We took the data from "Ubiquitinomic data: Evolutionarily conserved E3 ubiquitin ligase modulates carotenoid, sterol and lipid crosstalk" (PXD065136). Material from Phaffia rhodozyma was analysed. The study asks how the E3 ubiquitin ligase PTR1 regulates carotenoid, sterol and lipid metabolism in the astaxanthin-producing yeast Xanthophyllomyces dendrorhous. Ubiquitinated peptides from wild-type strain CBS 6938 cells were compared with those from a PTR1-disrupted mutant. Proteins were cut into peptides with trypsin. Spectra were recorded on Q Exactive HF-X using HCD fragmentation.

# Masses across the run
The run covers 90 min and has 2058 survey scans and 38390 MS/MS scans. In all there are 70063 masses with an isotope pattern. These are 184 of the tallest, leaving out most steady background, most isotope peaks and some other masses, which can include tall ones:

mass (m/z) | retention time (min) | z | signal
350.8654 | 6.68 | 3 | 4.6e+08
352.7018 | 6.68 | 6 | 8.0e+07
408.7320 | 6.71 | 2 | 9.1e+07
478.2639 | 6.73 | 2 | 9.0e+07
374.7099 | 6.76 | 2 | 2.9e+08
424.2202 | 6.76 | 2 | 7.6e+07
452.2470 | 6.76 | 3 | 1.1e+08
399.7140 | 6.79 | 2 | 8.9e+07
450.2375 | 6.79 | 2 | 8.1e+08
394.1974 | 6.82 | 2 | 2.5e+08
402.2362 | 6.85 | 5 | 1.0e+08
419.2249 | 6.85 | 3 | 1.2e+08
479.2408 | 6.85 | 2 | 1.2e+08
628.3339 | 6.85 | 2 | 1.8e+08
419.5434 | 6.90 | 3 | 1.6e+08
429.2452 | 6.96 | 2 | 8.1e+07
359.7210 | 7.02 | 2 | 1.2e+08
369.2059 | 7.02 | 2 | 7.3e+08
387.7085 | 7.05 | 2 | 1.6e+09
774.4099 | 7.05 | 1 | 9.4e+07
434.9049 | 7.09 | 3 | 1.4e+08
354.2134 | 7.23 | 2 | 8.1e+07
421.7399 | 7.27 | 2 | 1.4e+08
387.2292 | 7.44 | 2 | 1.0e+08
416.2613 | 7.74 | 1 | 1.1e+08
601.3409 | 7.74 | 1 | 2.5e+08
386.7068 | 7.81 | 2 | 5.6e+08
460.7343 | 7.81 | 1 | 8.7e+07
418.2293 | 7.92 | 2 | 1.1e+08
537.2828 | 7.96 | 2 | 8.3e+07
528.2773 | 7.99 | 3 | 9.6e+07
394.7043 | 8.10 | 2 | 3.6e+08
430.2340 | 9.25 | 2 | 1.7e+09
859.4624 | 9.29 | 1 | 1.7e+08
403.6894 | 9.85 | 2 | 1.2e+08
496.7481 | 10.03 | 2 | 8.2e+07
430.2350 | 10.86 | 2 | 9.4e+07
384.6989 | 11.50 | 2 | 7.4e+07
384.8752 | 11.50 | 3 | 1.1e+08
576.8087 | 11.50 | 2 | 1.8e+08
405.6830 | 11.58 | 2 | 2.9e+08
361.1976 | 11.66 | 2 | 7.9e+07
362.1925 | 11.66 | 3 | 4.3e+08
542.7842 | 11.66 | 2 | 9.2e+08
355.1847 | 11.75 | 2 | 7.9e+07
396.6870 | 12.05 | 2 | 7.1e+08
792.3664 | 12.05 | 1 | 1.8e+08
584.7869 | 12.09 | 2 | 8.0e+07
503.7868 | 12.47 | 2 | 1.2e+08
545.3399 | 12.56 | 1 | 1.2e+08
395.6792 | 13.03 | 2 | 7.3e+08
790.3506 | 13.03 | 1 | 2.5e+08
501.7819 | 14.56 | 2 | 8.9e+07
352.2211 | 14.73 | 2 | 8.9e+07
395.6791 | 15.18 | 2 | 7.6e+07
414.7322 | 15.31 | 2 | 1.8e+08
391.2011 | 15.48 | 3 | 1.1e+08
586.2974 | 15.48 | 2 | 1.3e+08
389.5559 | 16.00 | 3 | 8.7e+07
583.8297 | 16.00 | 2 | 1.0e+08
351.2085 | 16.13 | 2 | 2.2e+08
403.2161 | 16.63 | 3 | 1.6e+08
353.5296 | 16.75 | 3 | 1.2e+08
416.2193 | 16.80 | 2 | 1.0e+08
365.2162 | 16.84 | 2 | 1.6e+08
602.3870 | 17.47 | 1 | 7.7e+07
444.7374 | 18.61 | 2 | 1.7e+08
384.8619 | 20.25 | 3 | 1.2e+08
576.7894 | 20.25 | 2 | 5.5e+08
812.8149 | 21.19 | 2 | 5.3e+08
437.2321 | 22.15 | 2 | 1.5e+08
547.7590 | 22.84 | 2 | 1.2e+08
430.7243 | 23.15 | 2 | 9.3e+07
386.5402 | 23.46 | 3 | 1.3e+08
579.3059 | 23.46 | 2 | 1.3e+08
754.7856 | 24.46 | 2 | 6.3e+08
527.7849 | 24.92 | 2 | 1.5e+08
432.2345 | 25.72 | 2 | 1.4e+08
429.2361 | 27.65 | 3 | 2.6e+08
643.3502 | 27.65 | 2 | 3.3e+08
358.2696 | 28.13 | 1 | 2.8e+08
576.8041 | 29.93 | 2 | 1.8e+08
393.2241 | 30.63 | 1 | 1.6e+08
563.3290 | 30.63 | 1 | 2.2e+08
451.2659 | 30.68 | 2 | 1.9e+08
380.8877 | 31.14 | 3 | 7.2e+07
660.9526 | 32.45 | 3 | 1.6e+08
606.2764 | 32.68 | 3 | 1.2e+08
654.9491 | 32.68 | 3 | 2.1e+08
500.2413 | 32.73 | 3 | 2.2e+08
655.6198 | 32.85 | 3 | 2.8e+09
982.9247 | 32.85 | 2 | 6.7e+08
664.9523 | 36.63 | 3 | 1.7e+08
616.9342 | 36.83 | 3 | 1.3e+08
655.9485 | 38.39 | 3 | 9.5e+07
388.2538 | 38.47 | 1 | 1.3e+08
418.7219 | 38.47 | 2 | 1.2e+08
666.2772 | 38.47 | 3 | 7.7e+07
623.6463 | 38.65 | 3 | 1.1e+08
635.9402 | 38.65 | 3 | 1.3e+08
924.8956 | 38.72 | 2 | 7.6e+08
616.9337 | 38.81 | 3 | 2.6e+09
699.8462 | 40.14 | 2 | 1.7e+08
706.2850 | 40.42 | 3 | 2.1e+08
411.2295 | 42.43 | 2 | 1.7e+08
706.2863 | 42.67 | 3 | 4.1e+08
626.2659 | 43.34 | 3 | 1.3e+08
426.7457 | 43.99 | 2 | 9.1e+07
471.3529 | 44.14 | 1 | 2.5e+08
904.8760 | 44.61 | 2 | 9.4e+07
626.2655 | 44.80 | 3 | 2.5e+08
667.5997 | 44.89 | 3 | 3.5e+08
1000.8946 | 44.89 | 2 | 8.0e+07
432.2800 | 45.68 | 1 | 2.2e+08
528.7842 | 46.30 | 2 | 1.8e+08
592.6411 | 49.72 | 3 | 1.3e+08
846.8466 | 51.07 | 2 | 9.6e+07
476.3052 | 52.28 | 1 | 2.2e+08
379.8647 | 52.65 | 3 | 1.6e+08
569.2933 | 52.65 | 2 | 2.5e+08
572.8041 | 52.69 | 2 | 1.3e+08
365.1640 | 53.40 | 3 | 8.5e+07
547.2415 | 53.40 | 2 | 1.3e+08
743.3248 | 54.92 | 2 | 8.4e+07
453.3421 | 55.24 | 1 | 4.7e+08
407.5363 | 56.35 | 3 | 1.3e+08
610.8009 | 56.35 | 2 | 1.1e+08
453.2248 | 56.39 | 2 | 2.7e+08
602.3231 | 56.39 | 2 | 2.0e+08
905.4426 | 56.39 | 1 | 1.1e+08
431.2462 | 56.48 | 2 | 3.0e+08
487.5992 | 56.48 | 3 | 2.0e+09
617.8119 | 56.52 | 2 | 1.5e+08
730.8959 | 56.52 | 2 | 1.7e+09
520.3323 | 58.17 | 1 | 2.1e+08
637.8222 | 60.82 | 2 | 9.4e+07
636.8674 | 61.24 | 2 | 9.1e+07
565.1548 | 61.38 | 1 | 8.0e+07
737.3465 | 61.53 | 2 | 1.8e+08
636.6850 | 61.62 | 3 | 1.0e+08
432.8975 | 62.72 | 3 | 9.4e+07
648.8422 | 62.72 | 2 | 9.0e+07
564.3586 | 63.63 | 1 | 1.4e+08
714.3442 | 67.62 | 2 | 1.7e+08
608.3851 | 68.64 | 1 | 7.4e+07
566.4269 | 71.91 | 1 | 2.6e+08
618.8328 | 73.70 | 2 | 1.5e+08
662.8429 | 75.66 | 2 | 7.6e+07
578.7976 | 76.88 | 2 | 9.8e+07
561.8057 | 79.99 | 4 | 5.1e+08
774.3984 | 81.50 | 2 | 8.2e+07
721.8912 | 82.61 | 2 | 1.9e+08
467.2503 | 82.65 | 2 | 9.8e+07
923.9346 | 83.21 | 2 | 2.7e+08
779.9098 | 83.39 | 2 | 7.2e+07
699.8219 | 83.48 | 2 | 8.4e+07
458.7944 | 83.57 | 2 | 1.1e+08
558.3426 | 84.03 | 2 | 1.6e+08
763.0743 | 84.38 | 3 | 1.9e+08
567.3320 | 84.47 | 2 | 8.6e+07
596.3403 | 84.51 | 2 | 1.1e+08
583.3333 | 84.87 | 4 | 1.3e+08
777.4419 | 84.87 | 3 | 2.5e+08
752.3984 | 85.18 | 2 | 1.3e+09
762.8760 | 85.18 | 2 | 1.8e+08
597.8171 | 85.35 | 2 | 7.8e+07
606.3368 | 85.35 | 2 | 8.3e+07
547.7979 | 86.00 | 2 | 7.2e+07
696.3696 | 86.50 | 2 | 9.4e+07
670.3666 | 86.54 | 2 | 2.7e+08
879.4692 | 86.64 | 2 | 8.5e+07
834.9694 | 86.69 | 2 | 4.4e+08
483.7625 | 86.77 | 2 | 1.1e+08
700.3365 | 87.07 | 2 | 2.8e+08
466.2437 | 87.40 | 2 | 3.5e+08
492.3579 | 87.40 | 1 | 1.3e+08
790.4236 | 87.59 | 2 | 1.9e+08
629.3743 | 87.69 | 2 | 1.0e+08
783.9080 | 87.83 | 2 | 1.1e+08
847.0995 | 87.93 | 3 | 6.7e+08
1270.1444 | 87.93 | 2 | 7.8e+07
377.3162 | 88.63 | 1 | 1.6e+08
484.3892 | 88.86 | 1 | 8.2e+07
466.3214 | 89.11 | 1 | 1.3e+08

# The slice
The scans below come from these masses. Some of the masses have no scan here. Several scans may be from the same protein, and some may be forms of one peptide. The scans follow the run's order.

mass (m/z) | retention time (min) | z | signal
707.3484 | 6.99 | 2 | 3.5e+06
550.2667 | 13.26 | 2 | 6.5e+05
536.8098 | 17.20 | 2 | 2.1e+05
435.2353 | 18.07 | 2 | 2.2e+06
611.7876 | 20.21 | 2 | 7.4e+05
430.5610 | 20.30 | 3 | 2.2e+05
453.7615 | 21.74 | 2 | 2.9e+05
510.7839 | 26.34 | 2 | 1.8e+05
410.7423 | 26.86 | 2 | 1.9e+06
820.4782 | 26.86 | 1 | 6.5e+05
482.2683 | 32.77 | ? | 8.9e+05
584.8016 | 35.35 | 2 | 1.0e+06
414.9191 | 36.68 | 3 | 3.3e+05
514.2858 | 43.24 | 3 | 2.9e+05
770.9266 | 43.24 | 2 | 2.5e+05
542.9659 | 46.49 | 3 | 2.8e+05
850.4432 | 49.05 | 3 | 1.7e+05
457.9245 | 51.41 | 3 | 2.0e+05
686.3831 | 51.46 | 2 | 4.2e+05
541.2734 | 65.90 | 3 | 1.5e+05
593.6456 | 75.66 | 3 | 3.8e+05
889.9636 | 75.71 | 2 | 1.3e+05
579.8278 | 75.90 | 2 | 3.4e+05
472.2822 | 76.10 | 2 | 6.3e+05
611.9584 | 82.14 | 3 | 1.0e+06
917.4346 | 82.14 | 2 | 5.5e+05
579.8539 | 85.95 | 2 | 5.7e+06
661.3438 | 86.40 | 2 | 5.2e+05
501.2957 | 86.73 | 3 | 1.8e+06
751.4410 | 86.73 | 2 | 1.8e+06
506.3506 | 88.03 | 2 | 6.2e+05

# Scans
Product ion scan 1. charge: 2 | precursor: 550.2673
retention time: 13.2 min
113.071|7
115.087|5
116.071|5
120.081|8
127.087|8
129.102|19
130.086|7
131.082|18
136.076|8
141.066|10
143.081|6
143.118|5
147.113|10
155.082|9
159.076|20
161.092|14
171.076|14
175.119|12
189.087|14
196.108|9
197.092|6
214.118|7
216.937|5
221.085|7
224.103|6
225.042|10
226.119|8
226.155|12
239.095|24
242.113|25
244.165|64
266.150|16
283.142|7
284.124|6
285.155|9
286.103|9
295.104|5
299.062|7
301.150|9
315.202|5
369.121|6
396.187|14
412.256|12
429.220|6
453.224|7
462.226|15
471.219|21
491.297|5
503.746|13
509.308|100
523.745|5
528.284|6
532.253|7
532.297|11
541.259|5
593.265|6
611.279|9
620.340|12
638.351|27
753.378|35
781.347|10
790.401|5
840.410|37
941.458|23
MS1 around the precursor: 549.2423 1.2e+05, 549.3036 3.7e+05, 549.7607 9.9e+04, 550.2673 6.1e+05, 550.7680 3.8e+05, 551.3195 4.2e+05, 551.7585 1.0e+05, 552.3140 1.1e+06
Likeliest peptide: GTTSDEPPAPK
How sure: 0.99
From: Eukaryotic translation initiation factor 3 subunit C (NIP1, A0A0F7SM04, Phaffia rhodozyma)
Peak annotations:
147.113	y1 +K
244.165	y2 +P
315.202	y3 +A
412.256	y4 +P
509.308	y5 +P
638.351	y6 +E
753.378	y7 +D
840.410	y8 +S
941.458	y9 +T
159.076	b2 +GT
129.102	y1-H2O
130.086	y1-NH3
226.155	y2-H2O
620.340	y6-H2O
462.226	y9-H2O++
141.066	b2-H2O
242.113	b3-H2O
131.082	a2
541.259	precursor-H2O++
161.092	int(TS-CO)
171.076	int(TS-H2O)
189.087	int(TS)
266.150	int(PPA)

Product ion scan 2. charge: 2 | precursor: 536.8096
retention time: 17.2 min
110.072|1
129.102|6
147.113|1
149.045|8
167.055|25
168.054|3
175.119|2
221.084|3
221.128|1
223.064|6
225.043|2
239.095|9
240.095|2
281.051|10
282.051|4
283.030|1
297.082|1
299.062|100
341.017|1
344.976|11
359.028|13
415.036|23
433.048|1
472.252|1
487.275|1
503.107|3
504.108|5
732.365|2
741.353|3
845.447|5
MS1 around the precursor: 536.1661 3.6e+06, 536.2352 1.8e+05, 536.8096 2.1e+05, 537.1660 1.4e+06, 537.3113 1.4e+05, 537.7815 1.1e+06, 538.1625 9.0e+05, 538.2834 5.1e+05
Likeliest peptide: VKLEQNVSR
How sure: 0.90
From: Eukaryotic translation initiation factor 3 subunit C (NIP1, A0A0F7SM04, Phaffia rhodozyma)
Peak annotations:
175.119	y1 +R
732.365	y6
845.447	y7 +L
487.275	y8++ +K

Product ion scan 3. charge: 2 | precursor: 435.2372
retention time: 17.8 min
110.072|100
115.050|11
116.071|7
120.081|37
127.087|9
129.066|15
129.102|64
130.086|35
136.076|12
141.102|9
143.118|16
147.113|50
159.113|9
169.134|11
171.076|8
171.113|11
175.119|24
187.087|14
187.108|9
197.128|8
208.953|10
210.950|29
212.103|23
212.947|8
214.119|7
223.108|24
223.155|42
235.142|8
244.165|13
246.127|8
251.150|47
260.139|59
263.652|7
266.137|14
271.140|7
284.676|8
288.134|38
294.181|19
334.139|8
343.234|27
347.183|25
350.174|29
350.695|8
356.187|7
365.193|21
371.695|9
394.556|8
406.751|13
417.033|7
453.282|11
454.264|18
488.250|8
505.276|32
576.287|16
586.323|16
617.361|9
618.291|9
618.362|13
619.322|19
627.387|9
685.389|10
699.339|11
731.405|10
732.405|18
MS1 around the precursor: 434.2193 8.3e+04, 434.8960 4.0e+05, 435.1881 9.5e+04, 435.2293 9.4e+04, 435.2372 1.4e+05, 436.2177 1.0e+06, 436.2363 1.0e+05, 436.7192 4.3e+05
Likeliest peptide: HLNPNFK
How sure: 0.99
From: Serine threonine-protein kinase (A0A0F7SX80, Phaffia rhodozyma)
Peak annotations:
147.113	y1 +K
294.181	y2 +F
505.276	y4 +PN
619.322	y5 +N
732.405	y6 +L
251.150	b2 +HL
365.193	b3 +N
576.287	b5 +PN
129.102	y1-H2O
130.086	y1-NH3
488.250	y4-NH3
347.183	b3-H2O
223.155	a2
110.072	imm H
120.081	imm F

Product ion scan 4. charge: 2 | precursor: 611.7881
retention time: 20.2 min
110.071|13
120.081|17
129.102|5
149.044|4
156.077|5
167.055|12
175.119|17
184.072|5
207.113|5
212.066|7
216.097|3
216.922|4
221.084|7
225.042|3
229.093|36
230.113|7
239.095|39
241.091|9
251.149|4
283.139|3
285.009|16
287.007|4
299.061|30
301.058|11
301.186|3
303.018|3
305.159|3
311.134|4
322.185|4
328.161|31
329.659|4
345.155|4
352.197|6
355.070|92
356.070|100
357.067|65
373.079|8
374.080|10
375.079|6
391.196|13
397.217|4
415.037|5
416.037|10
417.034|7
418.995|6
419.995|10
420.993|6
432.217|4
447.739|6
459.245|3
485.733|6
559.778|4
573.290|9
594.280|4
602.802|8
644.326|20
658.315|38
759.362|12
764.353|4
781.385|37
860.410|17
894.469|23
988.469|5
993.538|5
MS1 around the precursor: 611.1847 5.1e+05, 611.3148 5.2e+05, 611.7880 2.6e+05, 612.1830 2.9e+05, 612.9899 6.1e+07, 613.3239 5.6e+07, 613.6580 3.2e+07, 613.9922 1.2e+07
Likeliest peptide: FSQTTPEQER
How sure: 0.90
From: Eukaryotic translation initiation factor 3 subunit C (NIP1, A0A0F7SM04, Phaffia rhodozyma)
Peak annotations:
175.119	y1 +R
432.217	y3 +QE
658.315	y5 +PE
329.659	y5++
759.362	y6 +T
860.410	y7 +T
988.469	y8 +Q
485.733	y8-H2O++
345.155	b3-H2O
207.113	a2
120.081	imm F

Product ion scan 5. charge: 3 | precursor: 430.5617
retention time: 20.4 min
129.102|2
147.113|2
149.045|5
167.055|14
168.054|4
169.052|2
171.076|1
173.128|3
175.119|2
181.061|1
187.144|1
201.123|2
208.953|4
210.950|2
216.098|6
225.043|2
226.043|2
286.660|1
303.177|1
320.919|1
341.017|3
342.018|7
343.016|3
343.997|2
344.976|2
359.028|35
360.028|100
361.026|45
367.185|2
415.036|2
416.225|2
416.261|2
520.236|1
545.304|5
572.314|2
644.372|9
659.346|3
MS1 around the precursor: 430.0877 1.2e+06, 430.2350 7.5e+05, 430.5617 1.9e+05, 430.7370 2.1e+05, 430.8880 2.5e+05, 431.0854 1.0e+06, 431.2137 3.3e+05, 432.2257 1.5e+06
Likeliest peptide: unidentified

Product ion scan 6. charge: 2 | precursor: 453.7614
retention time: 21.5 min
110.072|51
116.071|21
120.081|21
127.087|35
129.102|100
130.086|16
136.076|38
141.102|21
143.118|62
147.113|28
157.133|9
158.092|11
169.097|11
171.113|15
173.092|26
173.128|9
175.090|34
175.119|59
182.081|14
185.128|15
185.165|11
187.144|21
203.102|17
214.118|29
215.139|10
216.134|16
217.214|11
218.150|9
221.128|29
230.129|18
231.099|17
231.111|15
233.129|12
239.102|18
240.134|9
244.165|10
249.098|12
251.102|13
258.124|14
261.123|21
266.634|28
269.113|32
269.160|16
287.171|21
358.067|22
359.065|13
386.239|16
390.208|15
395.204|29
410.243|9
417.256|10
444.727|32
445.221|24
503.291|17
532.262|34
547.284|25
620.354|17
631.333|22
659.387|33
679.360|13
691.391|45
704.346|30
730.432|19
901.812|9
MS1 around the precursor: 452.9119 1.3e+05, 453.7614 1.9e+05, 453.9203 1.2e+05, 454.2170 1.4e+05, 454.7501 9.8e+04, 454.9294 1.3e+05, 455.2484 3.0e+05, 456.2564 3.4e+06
Likeliest peptide: SKANAFLR
How sure: 0.90
From: Eukaryotic translation initiation factor 3 subunit C (NIP1, A0A0F7SM04, Phaffia rhodozyma)
Peak annotations:
175.119	y1 +R
620.354	y5
691.391	y6 +A
410.243	y7++ +K
216.134	b2 +SK
287.171	b3 +A
158.092	y1-NH3
269.160	b3-H2O
120.081	imm F

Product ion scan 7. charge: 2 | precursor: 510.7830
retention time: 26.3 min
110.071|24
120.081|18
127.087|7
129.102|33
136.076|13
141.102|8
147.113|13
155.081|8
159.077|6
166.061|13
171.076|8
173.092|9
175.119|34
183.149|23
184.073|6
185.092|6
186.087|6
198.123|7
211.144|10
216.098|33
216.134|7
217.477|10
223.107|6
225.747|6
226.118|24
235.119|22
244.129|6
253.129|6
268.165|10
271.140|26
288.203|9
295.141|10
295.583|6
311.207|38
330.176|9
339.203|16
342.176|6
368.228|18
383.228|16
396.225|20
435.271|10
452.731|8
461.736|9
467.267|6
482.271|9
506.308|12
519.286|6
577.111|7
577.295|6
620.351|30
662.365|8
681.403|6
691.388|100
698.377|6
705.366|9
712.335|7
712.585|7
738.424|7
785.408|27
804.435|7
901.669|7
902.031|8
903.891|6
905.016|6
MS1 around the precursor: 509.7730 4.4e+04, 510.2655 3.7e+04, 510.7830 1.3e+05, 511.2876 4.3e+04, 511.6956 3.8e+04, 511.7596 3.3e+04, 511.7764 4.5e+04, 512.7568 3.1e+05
Relative to scan 6, this peptide measures about 114.04 Da heavier. Shared peaks include scan 6's y1, y5 and y6. Shifted by that mass, divided by the ion's charge: that scan's b2 to 330.176, y7++ to 467.267.
Likeliest peptide: SK[GG]ANAFLR
How sure: 0.99
From: Eukaryotic translation initiation factor 3 subunit C (NIP1, A0A0F7SM04, Phaffia rhodozyma)
Peak annotations:
175.119	y1 +R
288.203	y2 +L
435.271	y3 +F
506.308	y4 +A
620.351	y5 +N
691.388	y6 +A
467.267	y7++ +K[GG]
330.176	b2 +SK[GG]
120.081	imm F

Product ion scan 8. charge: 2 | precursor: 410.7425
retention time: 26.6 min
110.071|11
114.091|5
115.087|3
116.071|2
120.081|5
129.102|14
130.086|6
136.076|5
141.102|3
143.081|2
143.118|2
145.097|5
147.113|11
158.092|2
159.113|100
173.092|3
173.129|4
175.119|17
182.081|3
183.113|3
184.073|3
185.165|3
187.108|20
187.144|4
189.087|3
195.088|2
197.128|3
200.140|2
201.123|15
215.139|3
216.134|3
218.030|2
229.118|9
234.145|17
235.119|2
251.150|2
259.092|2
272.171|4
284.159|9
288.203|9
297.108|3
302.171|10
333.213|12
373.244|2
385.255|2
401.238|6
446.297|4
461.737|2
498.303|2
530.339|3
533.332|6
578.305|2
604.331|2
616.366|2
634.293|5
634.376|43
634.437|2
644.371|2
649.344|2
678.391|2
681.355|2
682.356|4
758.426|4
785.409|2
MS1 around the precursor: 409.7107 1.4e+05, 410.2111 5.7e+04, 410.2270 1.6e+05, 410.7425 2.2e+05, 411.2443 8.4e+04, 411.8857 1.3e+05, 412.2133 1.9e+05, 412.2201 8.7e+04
Likeliest peptide: SVTSIVSK
How sure: 0.98
From: Eukaryotic translation initiation factor 3 subunit C (NIP1, A0A0F7SM04, Phaffia rhodozyma)
Peak annotations:
147.113	y1 +K
234.145	y2 +S
333.213	y3 +V
446.297	y4 +I
533.332	y5 +S
634.376	y6 +T
187.108	b2 +SV
129.102	y1-H2O
130.086	y1-NH3
216.134	y2-H2O
215.139	y4-NH3++
616.366	y6-H2O
159.113	a2
173.129	int(VT-CO)
183.113	int(VT-H2O)
189.087	int(TS)
201.123	int(VT)
284.159	int(TSI-H2O)
302.171	int(TSI)
401.238	int(VTSI)

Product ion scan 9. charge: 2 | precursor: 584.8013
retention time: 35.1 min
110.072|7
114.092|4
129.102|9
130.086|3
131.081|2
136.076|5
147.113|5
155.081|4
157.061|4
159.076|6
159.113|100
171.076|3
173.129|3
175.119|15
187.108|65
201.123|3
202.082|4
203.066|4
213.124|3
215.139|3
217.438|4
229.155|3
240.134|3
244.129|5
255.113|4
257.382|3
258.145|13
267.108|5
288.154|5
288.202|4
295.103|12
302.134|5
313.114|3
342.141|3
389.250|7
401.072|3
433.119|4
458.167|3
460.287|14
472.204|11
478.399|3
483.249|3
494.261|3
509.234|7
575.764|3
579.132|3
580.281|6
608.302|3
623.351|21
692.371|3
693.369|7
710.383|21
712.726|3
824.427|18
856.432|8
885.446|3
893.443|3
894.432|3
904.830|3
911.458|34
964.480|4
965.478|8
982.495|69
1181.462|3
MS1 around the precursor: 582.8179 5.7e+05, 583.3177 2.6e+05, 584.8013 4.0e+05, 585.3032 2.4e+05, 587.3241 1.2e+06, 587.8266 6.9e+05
Likeliest peptide: SVASNSYATIR
How sure: 0.99
From: Eukaryotic translation initiation factor 3 subunit C (NIP1, A0A0F7SM04, Phaffia rhodozyma)
Peak annotations:
175.119	y1 +R
288.202	y2 +I
389.250	y3 +T
460.287	y4 +A
623.351	y5 +Y
710.383	y6 +S
824.427	y7 +N
911.458	y8 +S
982.495	y9 +A
187.108	b2 +SV
258.145	b3 +A
692.371	y6-H2O
893.443	y8-H2O
894.432	y8-NH3
964.480	y9-H2O
965.478	y9-NH3
240.134	b3-H2O
159.113	a2
131.081	int(AS-CO)
159.076	int(AS)
202.082	int(SN)
215.139	int(TI)
136.076	imm Y

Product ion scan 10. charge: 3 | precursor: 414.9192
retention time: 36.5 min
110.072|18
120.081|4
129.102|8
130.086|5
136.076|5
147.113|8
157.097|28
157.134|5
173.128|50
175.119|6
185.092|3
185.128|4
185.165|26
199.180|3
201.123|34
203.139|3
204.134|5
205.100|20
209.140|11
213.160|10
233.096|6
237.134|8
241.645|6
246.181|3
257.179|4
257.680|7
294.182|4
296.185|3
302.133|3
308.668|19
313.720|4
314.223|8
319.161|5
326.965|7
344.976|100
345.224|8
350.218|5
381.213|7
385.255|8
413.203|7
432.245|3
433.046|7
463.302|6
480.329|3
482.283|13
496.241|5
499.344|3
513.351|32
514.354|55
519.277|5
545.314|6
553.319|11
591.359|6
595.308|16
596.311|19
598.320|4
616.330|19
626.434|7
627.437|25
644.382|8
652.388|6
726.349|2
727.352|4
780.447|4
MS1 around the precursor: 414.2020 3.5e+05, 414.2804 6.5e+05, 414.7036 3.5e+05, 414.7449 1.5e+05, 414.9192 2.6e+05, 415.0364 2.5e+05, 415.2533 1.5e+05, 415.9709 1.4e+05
Likeliest peptide: HVILQVAHGIR
How sure: 0.90
From: Serine threonine-protein kinase (A0A0F7SX80, Phaffia rhodozyma)
Peak annotations:
175.119	y1 +R
345.224	y3 +GI
482.283	y4 +H
241.645	y4++
553.319	y5 +A
652.388	y6 +V
780.447	y7 +Q
237.134	b2 +HV
350.218	b3 +I
463.302	b4 +L
591.359	b5 +Q
296.185	b5++
209.140	a2
110.072	imm H
Probable second peptide in the scan: TMVDSFK (2+), giving y1 147.113, b2 233.096, y2 294.182, y3 381.213, y4 496.241, y5 595.308, y6 726.349

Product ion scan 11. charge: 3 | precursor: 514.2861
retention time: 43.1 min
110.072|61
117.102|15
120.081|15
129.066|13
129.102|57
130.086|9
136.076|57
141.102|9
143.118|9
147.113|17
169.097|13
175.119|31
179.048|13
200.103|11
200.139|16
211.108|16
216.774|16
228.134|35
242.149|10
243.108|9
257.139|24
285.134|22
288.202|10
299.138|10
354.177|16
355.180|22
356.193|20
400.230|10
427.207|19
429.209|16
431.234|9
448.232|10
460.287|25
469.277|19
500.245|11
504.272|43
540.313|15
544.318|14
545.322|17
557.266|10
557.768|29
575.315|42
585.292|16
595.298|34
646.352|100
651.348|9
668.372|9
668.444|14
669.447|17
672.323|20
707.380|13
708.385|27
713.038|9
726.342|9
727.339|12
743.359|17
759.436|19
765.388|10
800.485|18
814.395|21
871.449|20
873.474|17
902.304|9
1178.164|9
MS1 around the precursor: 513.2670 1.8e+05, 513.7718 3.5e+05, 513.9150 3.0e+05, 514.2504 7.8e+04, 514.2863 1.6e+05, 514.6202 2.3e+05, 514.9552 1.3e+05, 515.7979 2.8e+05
Likeliest peptide: VQQLAQNLADK[GG]AK
How sure: 0.99
From: Eukaryotic translation initiation factor 3 subunit C (NIP1, A0A0F7SM04, Phaffia rhodozyma)
Peak annotations:
147.113	y1 +K
460.287	y3 +K[GG]A
575.315	y4 +D
646.352	y5 +A
759.436	y6 +L
873.474	y7 +N
228.134	b2 +VQ
356.193	b3 +Q
469.277	b4 +L
540.313	b5 +A
668.372	b6 +Q
129.102	y1-H2O
130.086	y1-NH3
211.108	b2-NH3
651.348	b6-NH3
765.388	b7-NH3
200.139	a2
429.209	int(ADK[GG])
500.245	int(ADK[GG]A)
Probable second peptide in the scan: HFAAPAMAASHC[Carbamidomethyl]LR (3+), giving y1 175.119, b2 285.134, y2 288.202, b4 427.207, y3 448.232, y4 585.292, b6 595.298, y5 672.323, b7 726.342, y6 743.359, y7 814.395

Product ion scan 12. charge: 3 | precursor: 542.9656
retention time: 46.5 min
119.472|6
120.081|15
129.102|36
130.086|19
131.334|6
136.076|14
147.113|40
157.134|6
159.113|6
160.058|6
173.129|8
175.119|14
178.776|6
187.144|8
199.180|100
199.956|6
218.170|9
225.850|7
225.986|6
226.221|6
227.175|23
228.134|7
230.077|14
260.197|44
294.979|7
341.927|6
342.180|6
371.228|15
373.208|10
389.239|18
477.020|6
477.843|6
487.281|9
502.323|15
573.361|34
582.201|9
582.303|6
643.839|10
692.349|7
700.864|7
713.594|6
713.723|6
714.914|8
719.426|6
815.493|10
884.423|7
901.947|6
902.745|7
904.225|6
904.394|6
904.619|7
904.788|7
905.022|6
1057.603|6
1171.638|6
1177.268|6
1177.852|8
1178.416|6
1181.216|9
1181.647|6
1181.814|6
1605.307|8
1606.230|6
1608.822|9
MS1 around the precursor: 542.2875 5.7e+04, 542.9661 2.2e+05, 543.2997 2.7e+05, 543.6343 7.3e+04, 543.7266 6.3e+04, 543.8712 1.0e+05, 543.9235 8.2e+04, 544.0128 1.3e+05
Likeliest peptide: LLNDNNQK[GG]ALEIK
How sure: 0.99
From: Eukaryotic translation initiation factor 3 subunit C (NIP1, A0A0F7SM04, Phaffia rhodozyma)
Peak annotations:
147.113	y1 +K
260.197	y2 +I
389.239	y3 +E
502.323	y4 +L
573.361	y5 +A
815.493	y6 +K[GG]
1057.603	y8 +NQ
1171.638	y9 +N
643.839	y10++ +D
700.864	y11++ +N
227.175	b2 +LL
129.102	y1-H2O
130.086	y1-NH3
371.228	y3-H2O
692.349	y11-NH3++
199.180	a2
228.134	int(LN)
230.077	int(ND)

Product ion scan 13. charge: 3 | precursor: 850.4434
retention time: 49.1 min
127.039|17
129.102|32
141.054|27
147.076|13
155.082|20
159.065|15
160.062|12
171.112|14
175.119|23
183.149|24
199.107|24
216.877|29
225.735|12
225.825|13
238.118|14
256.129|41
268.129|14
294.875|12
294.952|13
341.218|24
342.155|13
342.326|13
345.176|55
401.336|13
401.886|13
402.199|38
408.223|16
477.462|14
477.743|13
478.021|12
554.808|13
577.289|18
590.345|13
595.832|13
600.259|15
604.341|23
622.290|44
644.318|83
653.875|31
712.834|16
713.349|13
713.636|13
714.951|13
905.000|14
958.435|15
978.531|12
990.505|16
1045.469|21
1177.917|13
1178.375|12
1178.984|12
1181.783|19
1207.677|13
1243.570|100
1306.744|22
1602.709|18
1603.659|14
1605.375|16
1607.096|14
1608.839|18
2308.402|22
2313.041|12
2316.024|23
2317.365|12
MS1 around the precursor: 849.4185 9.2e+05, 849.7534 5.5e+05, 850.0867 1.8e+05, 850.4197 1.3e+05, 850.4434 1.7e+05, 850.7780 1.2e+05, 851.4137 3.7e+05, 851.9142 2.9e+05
Likeliest peptide: TKKPSPLANNGVVPTSAQDPGSPMR
How sure: 0.90
From: Serine threonine-protein kinase (A0A0F7SX80, Phaffia rhodozyma)
Peak annotations:
175.119	y1 +R
644.318	y6
958.435	y9 +AQD
1045.469	y10 +S
1243.570	y12 +PT
622.290	y12++
554.808	b11++
1207.677	b12 +V
604.341	b12++
1306.744	b13 +V
653.875	b13++
341.218	b3-NH3
171.112	b3-NH3++
595.832	b12-NH3++
600.259	int(PTSAQD)

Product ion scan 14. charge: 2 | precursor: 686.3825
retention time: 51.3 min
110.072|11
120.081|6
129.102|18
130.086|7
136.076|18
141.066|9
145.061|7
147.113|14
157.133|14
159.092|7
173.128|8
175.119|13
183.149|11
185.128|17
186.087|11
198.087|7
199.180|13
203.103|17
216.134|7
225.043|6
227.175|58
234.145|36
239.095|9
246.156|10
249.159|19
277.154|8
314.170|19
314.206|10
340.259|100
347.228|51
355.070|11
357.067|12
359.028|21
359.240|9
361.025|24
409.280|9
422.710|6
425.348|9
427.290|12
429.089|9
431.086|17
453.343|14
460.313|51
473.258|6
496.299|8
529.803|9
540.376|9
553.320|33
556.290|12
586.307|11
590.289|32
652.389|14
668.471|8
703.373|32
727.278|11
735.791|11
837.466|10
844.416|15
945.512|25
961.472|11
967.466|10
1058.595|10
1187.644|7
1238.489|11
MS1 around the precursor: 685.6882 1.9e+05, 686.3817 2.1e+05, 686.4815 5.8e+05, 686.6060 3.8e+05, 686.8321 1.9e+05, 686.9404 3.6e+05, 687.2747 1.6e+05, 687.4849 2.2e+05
Likeliest peptide: ALEIK[GG]LGTAGER
How sure: 0.99
From: Eukaryotic translation initiation factor 3 subunit C (NIP1, A0A0F7SM04, Phaffia rhodozyma)
Peak annotations:
175.119	y1 +R
590.289	y6
703.373	y7 +L
945.512	y8 +K[GG]
473.258	y8++
1058.595	y9 +I
529.803	y9++
1187.644	y10 +E
185.128	b2 +AL
314.170	b3 +E
157.133	a2

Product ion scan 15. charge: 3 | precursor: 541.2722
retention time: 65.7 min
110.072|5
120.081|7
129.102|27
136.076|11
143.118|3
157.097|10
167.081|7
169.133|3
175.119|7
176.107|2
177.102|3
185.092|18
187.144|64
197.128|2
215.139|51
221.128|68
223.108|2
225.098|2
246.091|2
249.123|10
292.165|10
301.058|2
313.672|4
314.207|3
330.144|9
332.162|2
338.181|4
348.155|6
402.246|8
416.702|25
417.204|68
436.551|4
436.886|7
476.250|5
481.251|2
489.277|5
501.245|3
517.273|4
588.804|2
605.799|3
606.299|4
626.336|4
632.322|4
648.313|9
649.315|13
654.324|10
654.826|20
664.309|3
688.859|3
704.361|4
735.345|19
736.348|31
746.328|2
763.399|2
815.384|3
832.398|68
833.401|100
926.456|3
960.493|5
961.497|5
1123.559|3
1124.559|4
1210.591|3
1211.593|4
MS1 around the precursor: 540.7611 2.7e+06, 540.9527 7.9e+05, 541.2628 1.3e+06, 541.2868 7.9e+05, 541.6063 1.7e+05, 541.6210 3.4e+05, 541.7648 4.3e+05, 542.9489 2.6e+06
Likeliest peptide: [Carbamyl]-AMLSHIYHHGLSGR
How sure: 0.35
From: Eukaryotic translation initiation factor 3 subunit C (NIP1, A0A0F7SM04, Phaffia rhodozyma), if the peptide is right
Peak annotations:
175.119	y1 +R
489.277	y5
626.336	y6 +H
313.672	y6++
763.399	y7 +H
926.456	y8 +Y
588.804	y10++ +HI
632.322	y11++ +S
688.859	y12++ +L
246.091	b2 +[Carbamyl]-AM
110.072	imm H
136.076	imm Y

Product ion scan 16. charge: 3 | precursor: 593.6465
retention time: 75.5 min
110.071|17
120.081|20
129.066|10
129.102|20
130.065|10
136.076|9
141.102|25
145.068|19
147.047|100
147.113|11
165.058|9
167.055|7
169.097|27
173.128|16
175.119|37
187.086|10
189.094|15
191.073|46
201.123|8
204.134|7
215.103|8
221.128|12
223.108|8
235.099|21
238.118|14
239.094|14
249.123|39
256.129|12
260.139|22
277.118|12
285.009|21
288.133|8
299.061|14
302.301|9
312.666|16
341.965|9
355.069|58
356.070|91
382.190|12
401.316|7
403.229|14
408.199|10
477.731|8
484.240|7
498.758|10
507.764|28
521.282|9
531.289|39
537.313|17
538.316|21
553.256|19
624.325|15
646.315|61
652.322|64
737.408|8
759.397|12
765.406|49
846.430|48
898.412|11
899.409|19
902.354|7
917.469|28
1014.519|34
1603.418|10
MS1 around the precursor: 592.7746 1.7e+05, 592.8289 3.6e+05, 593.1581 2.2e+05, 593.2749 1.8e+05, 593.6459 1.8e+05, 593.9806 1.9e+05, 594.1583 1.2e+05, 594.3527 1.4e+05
Likeliest peptide: MIHNGVLPASLDQIDR
How sure: 0.99
From: Eukaryotic translation initiation factor 3 subunit C (NIP1, A0A0F7SM04, Phaffia rhodozyma)
Peak annotations:
175.119	y1 +R
403.229	y3 +ID
531.289	y4 +Q
646.315	y5 +D
759.397	y6 +L
846.430	y7 +S
917.469	y8 +A
1014.519	y9 +P
507.764	y9++
382.190	b3 +MIH
553.256	b5 +NG
652.322	b6 +V
765.406	b7 +L
498.758	y9-H2O++
624.325	a6
737.408	a7
238.118	int(PAS-H2O)
256.129	int(PAS)
408.199	int(HNGV)
484.240	int(PASLD)
110.071	imm H

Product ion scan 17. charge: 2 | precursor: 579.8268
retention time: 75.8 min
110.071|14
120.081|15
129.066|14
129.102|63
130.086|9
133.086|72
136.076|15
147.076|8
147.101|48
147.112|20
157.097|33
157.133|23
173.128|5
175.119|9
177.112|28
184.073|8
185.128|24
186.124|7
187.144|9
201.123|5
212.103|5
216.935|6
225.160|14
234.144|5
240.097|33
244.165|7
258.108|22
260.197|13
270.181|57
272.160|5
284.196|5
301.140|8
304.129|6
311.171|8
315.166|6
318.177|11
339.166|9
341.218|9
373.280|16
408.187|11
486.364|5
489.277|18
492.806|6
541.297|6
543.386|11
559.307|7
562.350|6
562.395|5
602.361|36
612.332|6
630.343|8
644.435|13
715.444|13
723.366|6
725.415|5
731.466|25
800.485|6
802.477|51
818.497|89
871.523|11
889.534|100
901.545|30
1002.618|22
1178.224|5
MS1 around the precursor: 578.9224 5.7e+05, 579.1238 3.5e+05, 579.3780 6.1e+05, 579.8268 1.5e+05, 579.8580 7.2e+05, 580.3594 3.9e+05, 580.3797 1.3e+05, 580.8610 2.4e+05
Likeliest peptide: EQVSILNSLR
How sure: 0.99
From: Eukaryotic translation initiation factor 3 subunit C (NIP1, A0A0F7SM04, Phaffia rhodozyma)
Peak annotations:
175.119	y1 +R
489.277	y4 +NSL
602.361	y5 +L
715.444	y6 +I
802.477	y7 +S
901.545	y8 +V
258.108	b2 +EQ
240.097	b2-H2O
339.166	b3-H2O

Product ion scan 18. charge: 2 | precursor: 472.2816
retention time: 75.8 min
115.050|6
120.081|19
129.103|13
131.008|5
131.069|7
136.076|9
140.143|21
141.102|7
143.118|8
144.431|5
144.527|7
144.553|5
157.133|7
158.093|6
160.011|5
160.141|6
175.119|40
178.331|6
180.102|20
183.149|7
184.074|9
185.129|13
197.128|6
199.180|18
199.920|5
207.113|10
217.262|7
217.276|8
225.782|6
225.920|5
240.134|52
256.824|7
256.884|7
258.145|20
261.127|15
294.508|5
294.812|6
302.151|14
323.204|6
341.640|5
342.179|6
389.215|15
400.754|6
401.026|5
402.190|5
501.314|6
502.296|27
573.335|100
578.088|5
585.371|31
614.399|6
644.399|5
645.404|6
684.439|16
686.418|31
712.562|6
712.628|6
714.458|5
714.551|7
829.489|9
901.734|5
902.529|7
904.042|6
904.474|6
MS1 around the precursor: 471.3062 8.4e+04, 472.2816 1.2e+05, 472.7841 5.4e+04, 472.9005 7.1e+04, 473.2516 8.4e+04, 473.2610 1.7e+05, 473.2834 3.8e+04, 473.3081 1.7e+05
Likeliest peptide: GSLIALVDR
How sure: 0.99
From: Eukaryotic translation initiation factor 3 subunit C (NIP1, A0A0F7SM04, Phaffia rhodozyma)
Peak annotations:
175.119	y1 +R
389.215	y3 +VD
502.296	y4 +L
573.335	y5 +A
686.418	y6 +I
258.145	b3 +GSL
158.093	y1-NH3
240.134	b3-H2O

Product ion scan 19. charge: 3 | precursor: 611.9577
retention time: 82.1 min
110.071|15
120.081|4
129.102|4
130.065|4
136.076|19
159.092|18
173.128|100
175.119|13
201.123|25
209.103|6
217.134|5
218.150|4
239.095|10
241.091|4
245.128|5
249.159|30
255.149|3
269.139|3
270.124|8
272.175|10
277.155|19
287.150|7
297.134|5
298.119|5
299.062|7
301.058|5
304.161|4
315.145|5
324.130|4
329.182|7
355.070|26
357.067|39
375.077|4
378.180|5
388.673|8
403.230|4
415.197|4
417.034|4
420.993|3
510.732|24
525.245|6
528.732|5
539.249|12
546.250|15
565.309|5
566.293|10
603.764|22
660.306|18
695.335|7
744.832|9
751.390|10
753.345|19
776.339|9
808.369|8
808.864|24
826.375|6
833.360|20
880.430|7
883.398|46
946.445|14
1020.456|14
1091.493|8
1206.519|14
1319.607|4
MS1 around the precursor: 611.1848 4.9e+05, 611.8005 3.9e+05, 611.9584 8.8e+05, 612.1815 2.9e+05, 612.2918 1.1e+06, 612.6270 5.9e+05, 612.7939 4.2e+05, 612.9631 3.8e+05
Likeliest peptide: SLQWIDAHGMEYVER
How sure: 0.99
From: Eukaryotic translation initiation factor 3 subunit C (NIP1, A0A0F7SM04, Phaffia rhodozyma)
Peak annotations:
175.119	y1 +R
304.161	y2 +E
403.230	y3 +V
566.293	y4 +Y
695.335	y5 +E
826.375	y6 +M
883.398	y7 +G
1020.456	y8 +H
510.732	y8++
1091.493	y9 +A
546.250	y9++
1206.519	y10 +D
603.764	y10++
1319.607	y11 +I
660.306	y11++
753.345	y12++ +W
201.123	b2 +SL
329.182	b3 +Q
808.369	y6-H2O
744.832	y12-NH3++
808.864	y13-NH3++
173.128	a2
209.103	int(AH)
287.150	int(QW-CO)
315.145	int(QW)
324.130	int(DAH)
415.197	int(WID)
110.071	imm H
136.076	imm Y
159.092	imm W

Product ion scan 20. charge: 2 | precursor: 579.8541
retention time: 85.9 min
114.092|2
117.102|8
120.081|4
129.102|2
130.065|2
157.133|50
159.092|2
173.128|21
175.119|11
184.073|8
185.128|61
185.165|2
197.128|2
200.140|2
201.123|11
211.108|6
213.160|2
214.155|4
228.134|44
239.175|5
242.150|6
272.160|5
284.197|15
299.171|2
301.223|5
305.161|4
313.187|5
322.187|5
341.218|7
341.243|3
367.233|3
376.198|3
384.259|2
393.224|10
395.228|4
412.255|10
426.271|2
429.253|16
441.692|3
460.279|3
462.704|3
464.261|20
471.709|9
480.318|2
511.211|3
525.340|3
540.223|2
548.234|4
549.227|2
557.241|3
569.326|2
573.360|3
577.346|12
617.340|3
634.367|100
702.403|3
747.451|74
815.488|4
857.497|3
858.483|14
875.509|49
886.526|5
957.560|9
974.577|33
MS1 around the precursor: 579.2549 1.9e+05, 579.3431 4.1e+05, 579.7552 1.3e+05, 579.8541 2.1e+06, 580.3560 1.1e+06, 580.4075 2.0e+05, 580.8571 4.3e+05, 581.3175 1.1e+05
Likeliest peptide: AIVQLGLAAFR
How sure: 0.99
From: Eukaryotic translation initiation factor 3 subunit C (NIP1, A0A0F7SM04, Phaffia rhodozyma)
Peak annotations:
175.119	y1 +R
322.187	y2 +F
393.224	y3 +A
464.261	y4 +A
577.346	y5 +L
634.367	y6 +G
747.451	y7 +L
875.509	y8 +Q
974.577	y9 +V
185.128	b2 +AI
284.197	b3 +V
412.255	b4 +Q
525.340	b5 +L
305.161	y2-NH3
376.198	y3-NH3
617.340	y6-NH3
858.483	y8-NH3
395.228	b4-NH3
157.133	a2
384.259	a4
185.165	int(IV-CO)
200.140	int(VQ-CO)
213.160	int(IV)
214.155	int(QL-CO)
228.134	int(VQ)
242.150	int(QL)
299.171	int(QLG)
313.187	int(GLAA)
341.218	int(IVQ)
120.081	imm F

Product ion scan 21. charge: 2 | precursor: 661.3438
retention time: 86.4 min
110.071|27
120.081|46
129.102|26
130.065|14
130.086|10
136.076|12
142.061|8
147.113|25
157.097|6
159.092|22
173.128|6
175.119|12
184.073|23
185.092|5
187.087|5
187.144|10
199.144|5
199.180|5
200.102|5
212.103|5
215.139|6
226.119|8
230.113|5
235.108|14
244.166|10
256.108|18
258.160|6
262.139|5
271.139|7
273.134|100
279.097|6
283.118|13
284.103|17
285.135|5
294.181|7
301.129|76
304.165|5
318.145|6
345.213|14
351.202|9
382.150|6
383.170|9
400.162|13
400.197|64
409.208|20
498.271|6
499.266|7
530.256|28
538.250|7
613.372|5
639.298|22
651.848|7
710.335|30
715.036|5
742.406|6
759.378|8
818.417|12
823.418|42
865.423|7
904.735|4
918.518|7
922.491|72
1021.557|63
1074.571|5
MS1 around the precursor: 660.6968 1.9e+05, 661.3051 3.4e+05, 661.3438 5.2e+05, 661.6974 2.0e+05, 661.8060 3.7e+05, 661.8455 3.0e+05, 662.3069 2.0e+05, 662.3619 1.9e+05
Likeliest peptide: NWVVIATEFDK
How sure: 0.99
From: Eukaryotic translation initiation factor 3 subunit C (NIP1, A0A0F7SM04, Phaffia rhodozyma)
Peak annotations:
147.113	y1 +K
262.139	y2 +D
409.208	y3 +F
538.250	y4 +E
639.298	y5 +T
710.335	y6 +A
823.418	y7 +I
922.491	y8 +V
1021.557	y9 +V
301.129	b2 +NW
400.197	b3 +V
499.266	b4 +V
129.102	y1-H2O
130.086	y1-NH3
283.118	b2-H2O
284.103	b2-NH3
383.170	b3-NH3
273.134	a2
199.144	int(VV)
120.081	imm F
159.092	imm W

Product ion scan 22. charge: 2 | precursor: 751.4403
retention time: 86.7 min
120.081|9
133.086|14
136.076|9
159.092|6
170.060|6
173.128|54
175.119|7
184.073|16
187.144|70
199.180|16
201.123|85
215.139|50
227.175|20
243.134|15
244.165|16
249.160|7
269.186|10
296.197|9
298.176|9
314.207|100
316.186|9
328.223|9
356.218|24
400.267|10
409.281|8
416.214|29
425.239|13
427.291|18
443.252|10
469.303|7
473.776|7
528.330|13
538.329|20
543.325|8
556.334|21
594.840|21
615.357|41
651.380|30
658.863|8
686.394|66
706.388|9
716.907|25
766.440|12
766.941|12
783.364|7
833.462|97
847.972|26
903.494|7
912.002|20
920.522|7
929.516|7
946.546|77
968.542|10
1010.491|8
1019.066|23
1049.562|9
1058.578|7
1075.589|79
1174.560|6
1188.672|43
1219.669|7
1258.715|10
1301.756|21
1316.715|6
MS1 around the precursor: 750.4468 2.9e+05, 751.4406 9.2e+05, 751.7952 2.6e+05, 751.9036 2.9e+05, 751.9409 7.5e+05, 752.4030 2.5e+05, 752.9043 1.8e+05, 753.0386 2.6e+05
Likeliest peptide: SILLELFASQRPK
How sure: 0.99
From: Eukaryotic translation initiation factor 3 subunit C (NIP1, A0A0F7SM04, Phaffia rhodozyma)
Peak annotations:
244.165	y2 +PK
400.267	y3 +R
528.330	y4 +Q
615.357	y5 +S
686.394	y6 +A
833.462	y7 +F
946.546	y8 +L
473.776	y8++
1075.589	y9 +E
1188.672	y10 +L
594.840	y10++
1301.756	y11 +L
651.380	y11++
201.123	b2 +SI
314.207	b3 +L
427.291	b4 +L
556.334	b5 +E
1258.715	b11
929.516	y8-NH3
296.197	b3-H2O
409.281	b4-H2O
173.128	a2
199.180	int(IL-CO)
215.139	int(LE-CO)
227.175	int(IL)
243.134	int(LE)
356.218	int(LLE)
469.303	int(ILLE)
120.081	imm F

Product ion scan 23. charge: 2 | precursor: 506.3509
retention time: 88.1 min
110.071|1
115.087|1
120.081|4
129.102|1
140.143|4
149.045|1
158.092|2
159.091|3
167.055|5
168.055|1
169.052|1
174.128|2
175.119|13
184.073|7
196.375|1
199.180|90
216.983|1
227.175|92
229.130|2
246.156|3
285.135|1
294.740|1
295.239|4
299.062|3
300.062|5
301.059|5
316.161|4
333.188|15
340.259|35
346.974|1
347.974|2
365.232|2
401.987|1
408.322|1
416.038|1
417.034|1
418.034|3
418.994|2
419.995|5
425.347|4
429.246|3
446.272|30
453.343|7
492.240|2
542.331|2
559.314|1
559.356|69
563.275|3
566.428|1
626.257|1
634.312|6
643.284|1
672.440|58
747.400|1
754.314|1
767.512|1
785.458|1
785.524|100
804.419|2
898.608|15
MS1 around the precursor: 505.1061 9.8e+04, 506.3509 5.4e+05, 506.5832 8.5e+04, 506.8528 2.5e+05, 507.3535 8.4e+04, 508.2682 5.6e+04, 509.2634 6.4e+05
Likeliest peptide: ILLILLSAR
How sure: 0.99
From: Eukaryotic translation initiation factor 3 subunit C (NIP1, A0A0F7SM04, Phaffia rhodozyma)
Peak annotations:
175.119	y1 +R
246.156	y2 +A
333.188	y3 +S
446.272	y4 +L
559.356	y5 +L
672.440	y6 +I
785.524	y7 +L
898.608	y8 +L
227.175	b2 +IL
340.259	b3 +L
453.343	b4 +I
566.428	b5 +L
158.092	y1-NH3
229.130	y2-NH3
316.161	y3-NH3
429.246	y4-NH3
542.331	y5-NH3
767.512	y7-H2O
199.180	a2
425.347	a4

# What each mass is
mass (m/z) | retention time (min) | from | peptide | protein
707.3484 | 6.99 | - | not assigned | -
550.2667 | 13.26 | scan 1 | GTTSDEPPAPK | NIP1
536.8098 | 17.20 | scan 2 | VKLEQNVSR | NIP1
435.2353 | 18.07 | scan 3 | HLNPNFK | Serine threonine-protein kinase (A0A0F7SX80)
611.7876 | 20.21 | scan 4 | FSQTTPEQER | NIP1
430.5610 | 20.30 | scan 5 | not assigned | -
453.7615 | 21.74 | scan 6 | SKANAFLR | NIP1
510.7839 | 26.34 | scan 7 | SK[GG]ANAFLR | NIP1
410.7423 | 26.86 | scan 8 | SVTSIVSK | NIP1
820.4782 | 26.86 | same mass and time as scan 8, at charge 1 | SVTSIVSK | NIP1
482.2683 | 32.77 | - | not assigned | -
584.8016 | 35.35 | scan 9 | SVASNSYATIR | NIP1
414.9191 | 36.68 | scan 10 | HVILQVAHGIR | Serine threonine-protein kinase (A0A0F7SX80)
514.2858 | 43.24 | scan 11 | VQQLAQNLADK[GG]AK | NIP1
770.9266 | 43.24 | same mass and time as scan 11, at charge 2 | VQQLAQNLADK[GG]AK | NIP1
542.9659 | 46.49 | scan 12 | LLNDNNQK[GG]ALEIK | NIP1
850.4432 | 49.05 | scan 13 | TKKPSPLANNGVVPTSAQDPGSPMR | Serine threonine-protein kinase (A0A0F7SX80)
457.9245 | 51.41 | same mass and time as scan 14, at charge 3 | ALEIK[GG]LGTAGER | NIP1
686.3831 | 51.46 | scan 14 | ALEIK[GG]LGTAGER | NIP1
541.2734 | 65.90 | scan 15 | [Carbamyl]-AMLSHIYHHGLSGR (only a guess) | NIP1, if the peptide is right
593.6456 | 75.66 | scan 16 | MIHNGVLPASLDQIDR | NIP1
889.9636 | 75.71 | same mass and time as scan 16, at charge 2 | MIHNGVLPASLDQIDR | NIP1
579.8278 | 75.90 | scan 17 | EQVSILNSLR | NIP1
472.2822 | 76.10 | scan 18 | GSLIALVDR | NIP1
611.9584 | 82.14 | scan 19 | SLQWIDAHGMEYVER | NIP1
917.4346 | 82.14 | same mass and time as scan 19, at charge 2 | SLQWIDAHGMEYVER | NIP1
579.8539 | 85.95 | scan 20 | AIVQLGLAAFR | NIP1
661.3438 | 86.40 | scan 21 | NWVVIATEFDK | NIP1
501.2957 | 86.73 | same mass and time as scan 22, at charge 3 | SILLELFASQRPK | NIP1
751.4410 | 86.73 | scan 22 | SILLELFASQRPK | NIP1
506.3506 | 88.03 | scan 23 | ILLILLSAR | NIP1

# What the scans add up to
- Scans 1, 2, 4, 6, 7, 8, 9, 11, 12, 14, 16, 17, 18, 19, 20, 21, 22 and 23: 17 peptides of Eukaryotic translation initiation factor 3 subunit C (NIP1, A0A0F7SM04, Phaffia rhodozyma). These scans cover residues 85-92, 142-152, 247-257, 312-341, 412-420, 428-442, 463-471, 581-591, 600-612, 624-633, 783-806 and 818-850 of its 903 residues. Scan 15 may belong here too.
- Scans 3, 10 and 13: 3 peptides of Serine threonine-protein kinase (A0A0F7SX80, Phaffia rhodozyma). These scans cover residues 176-182, 250-260 and 639-663 of its 664 residues.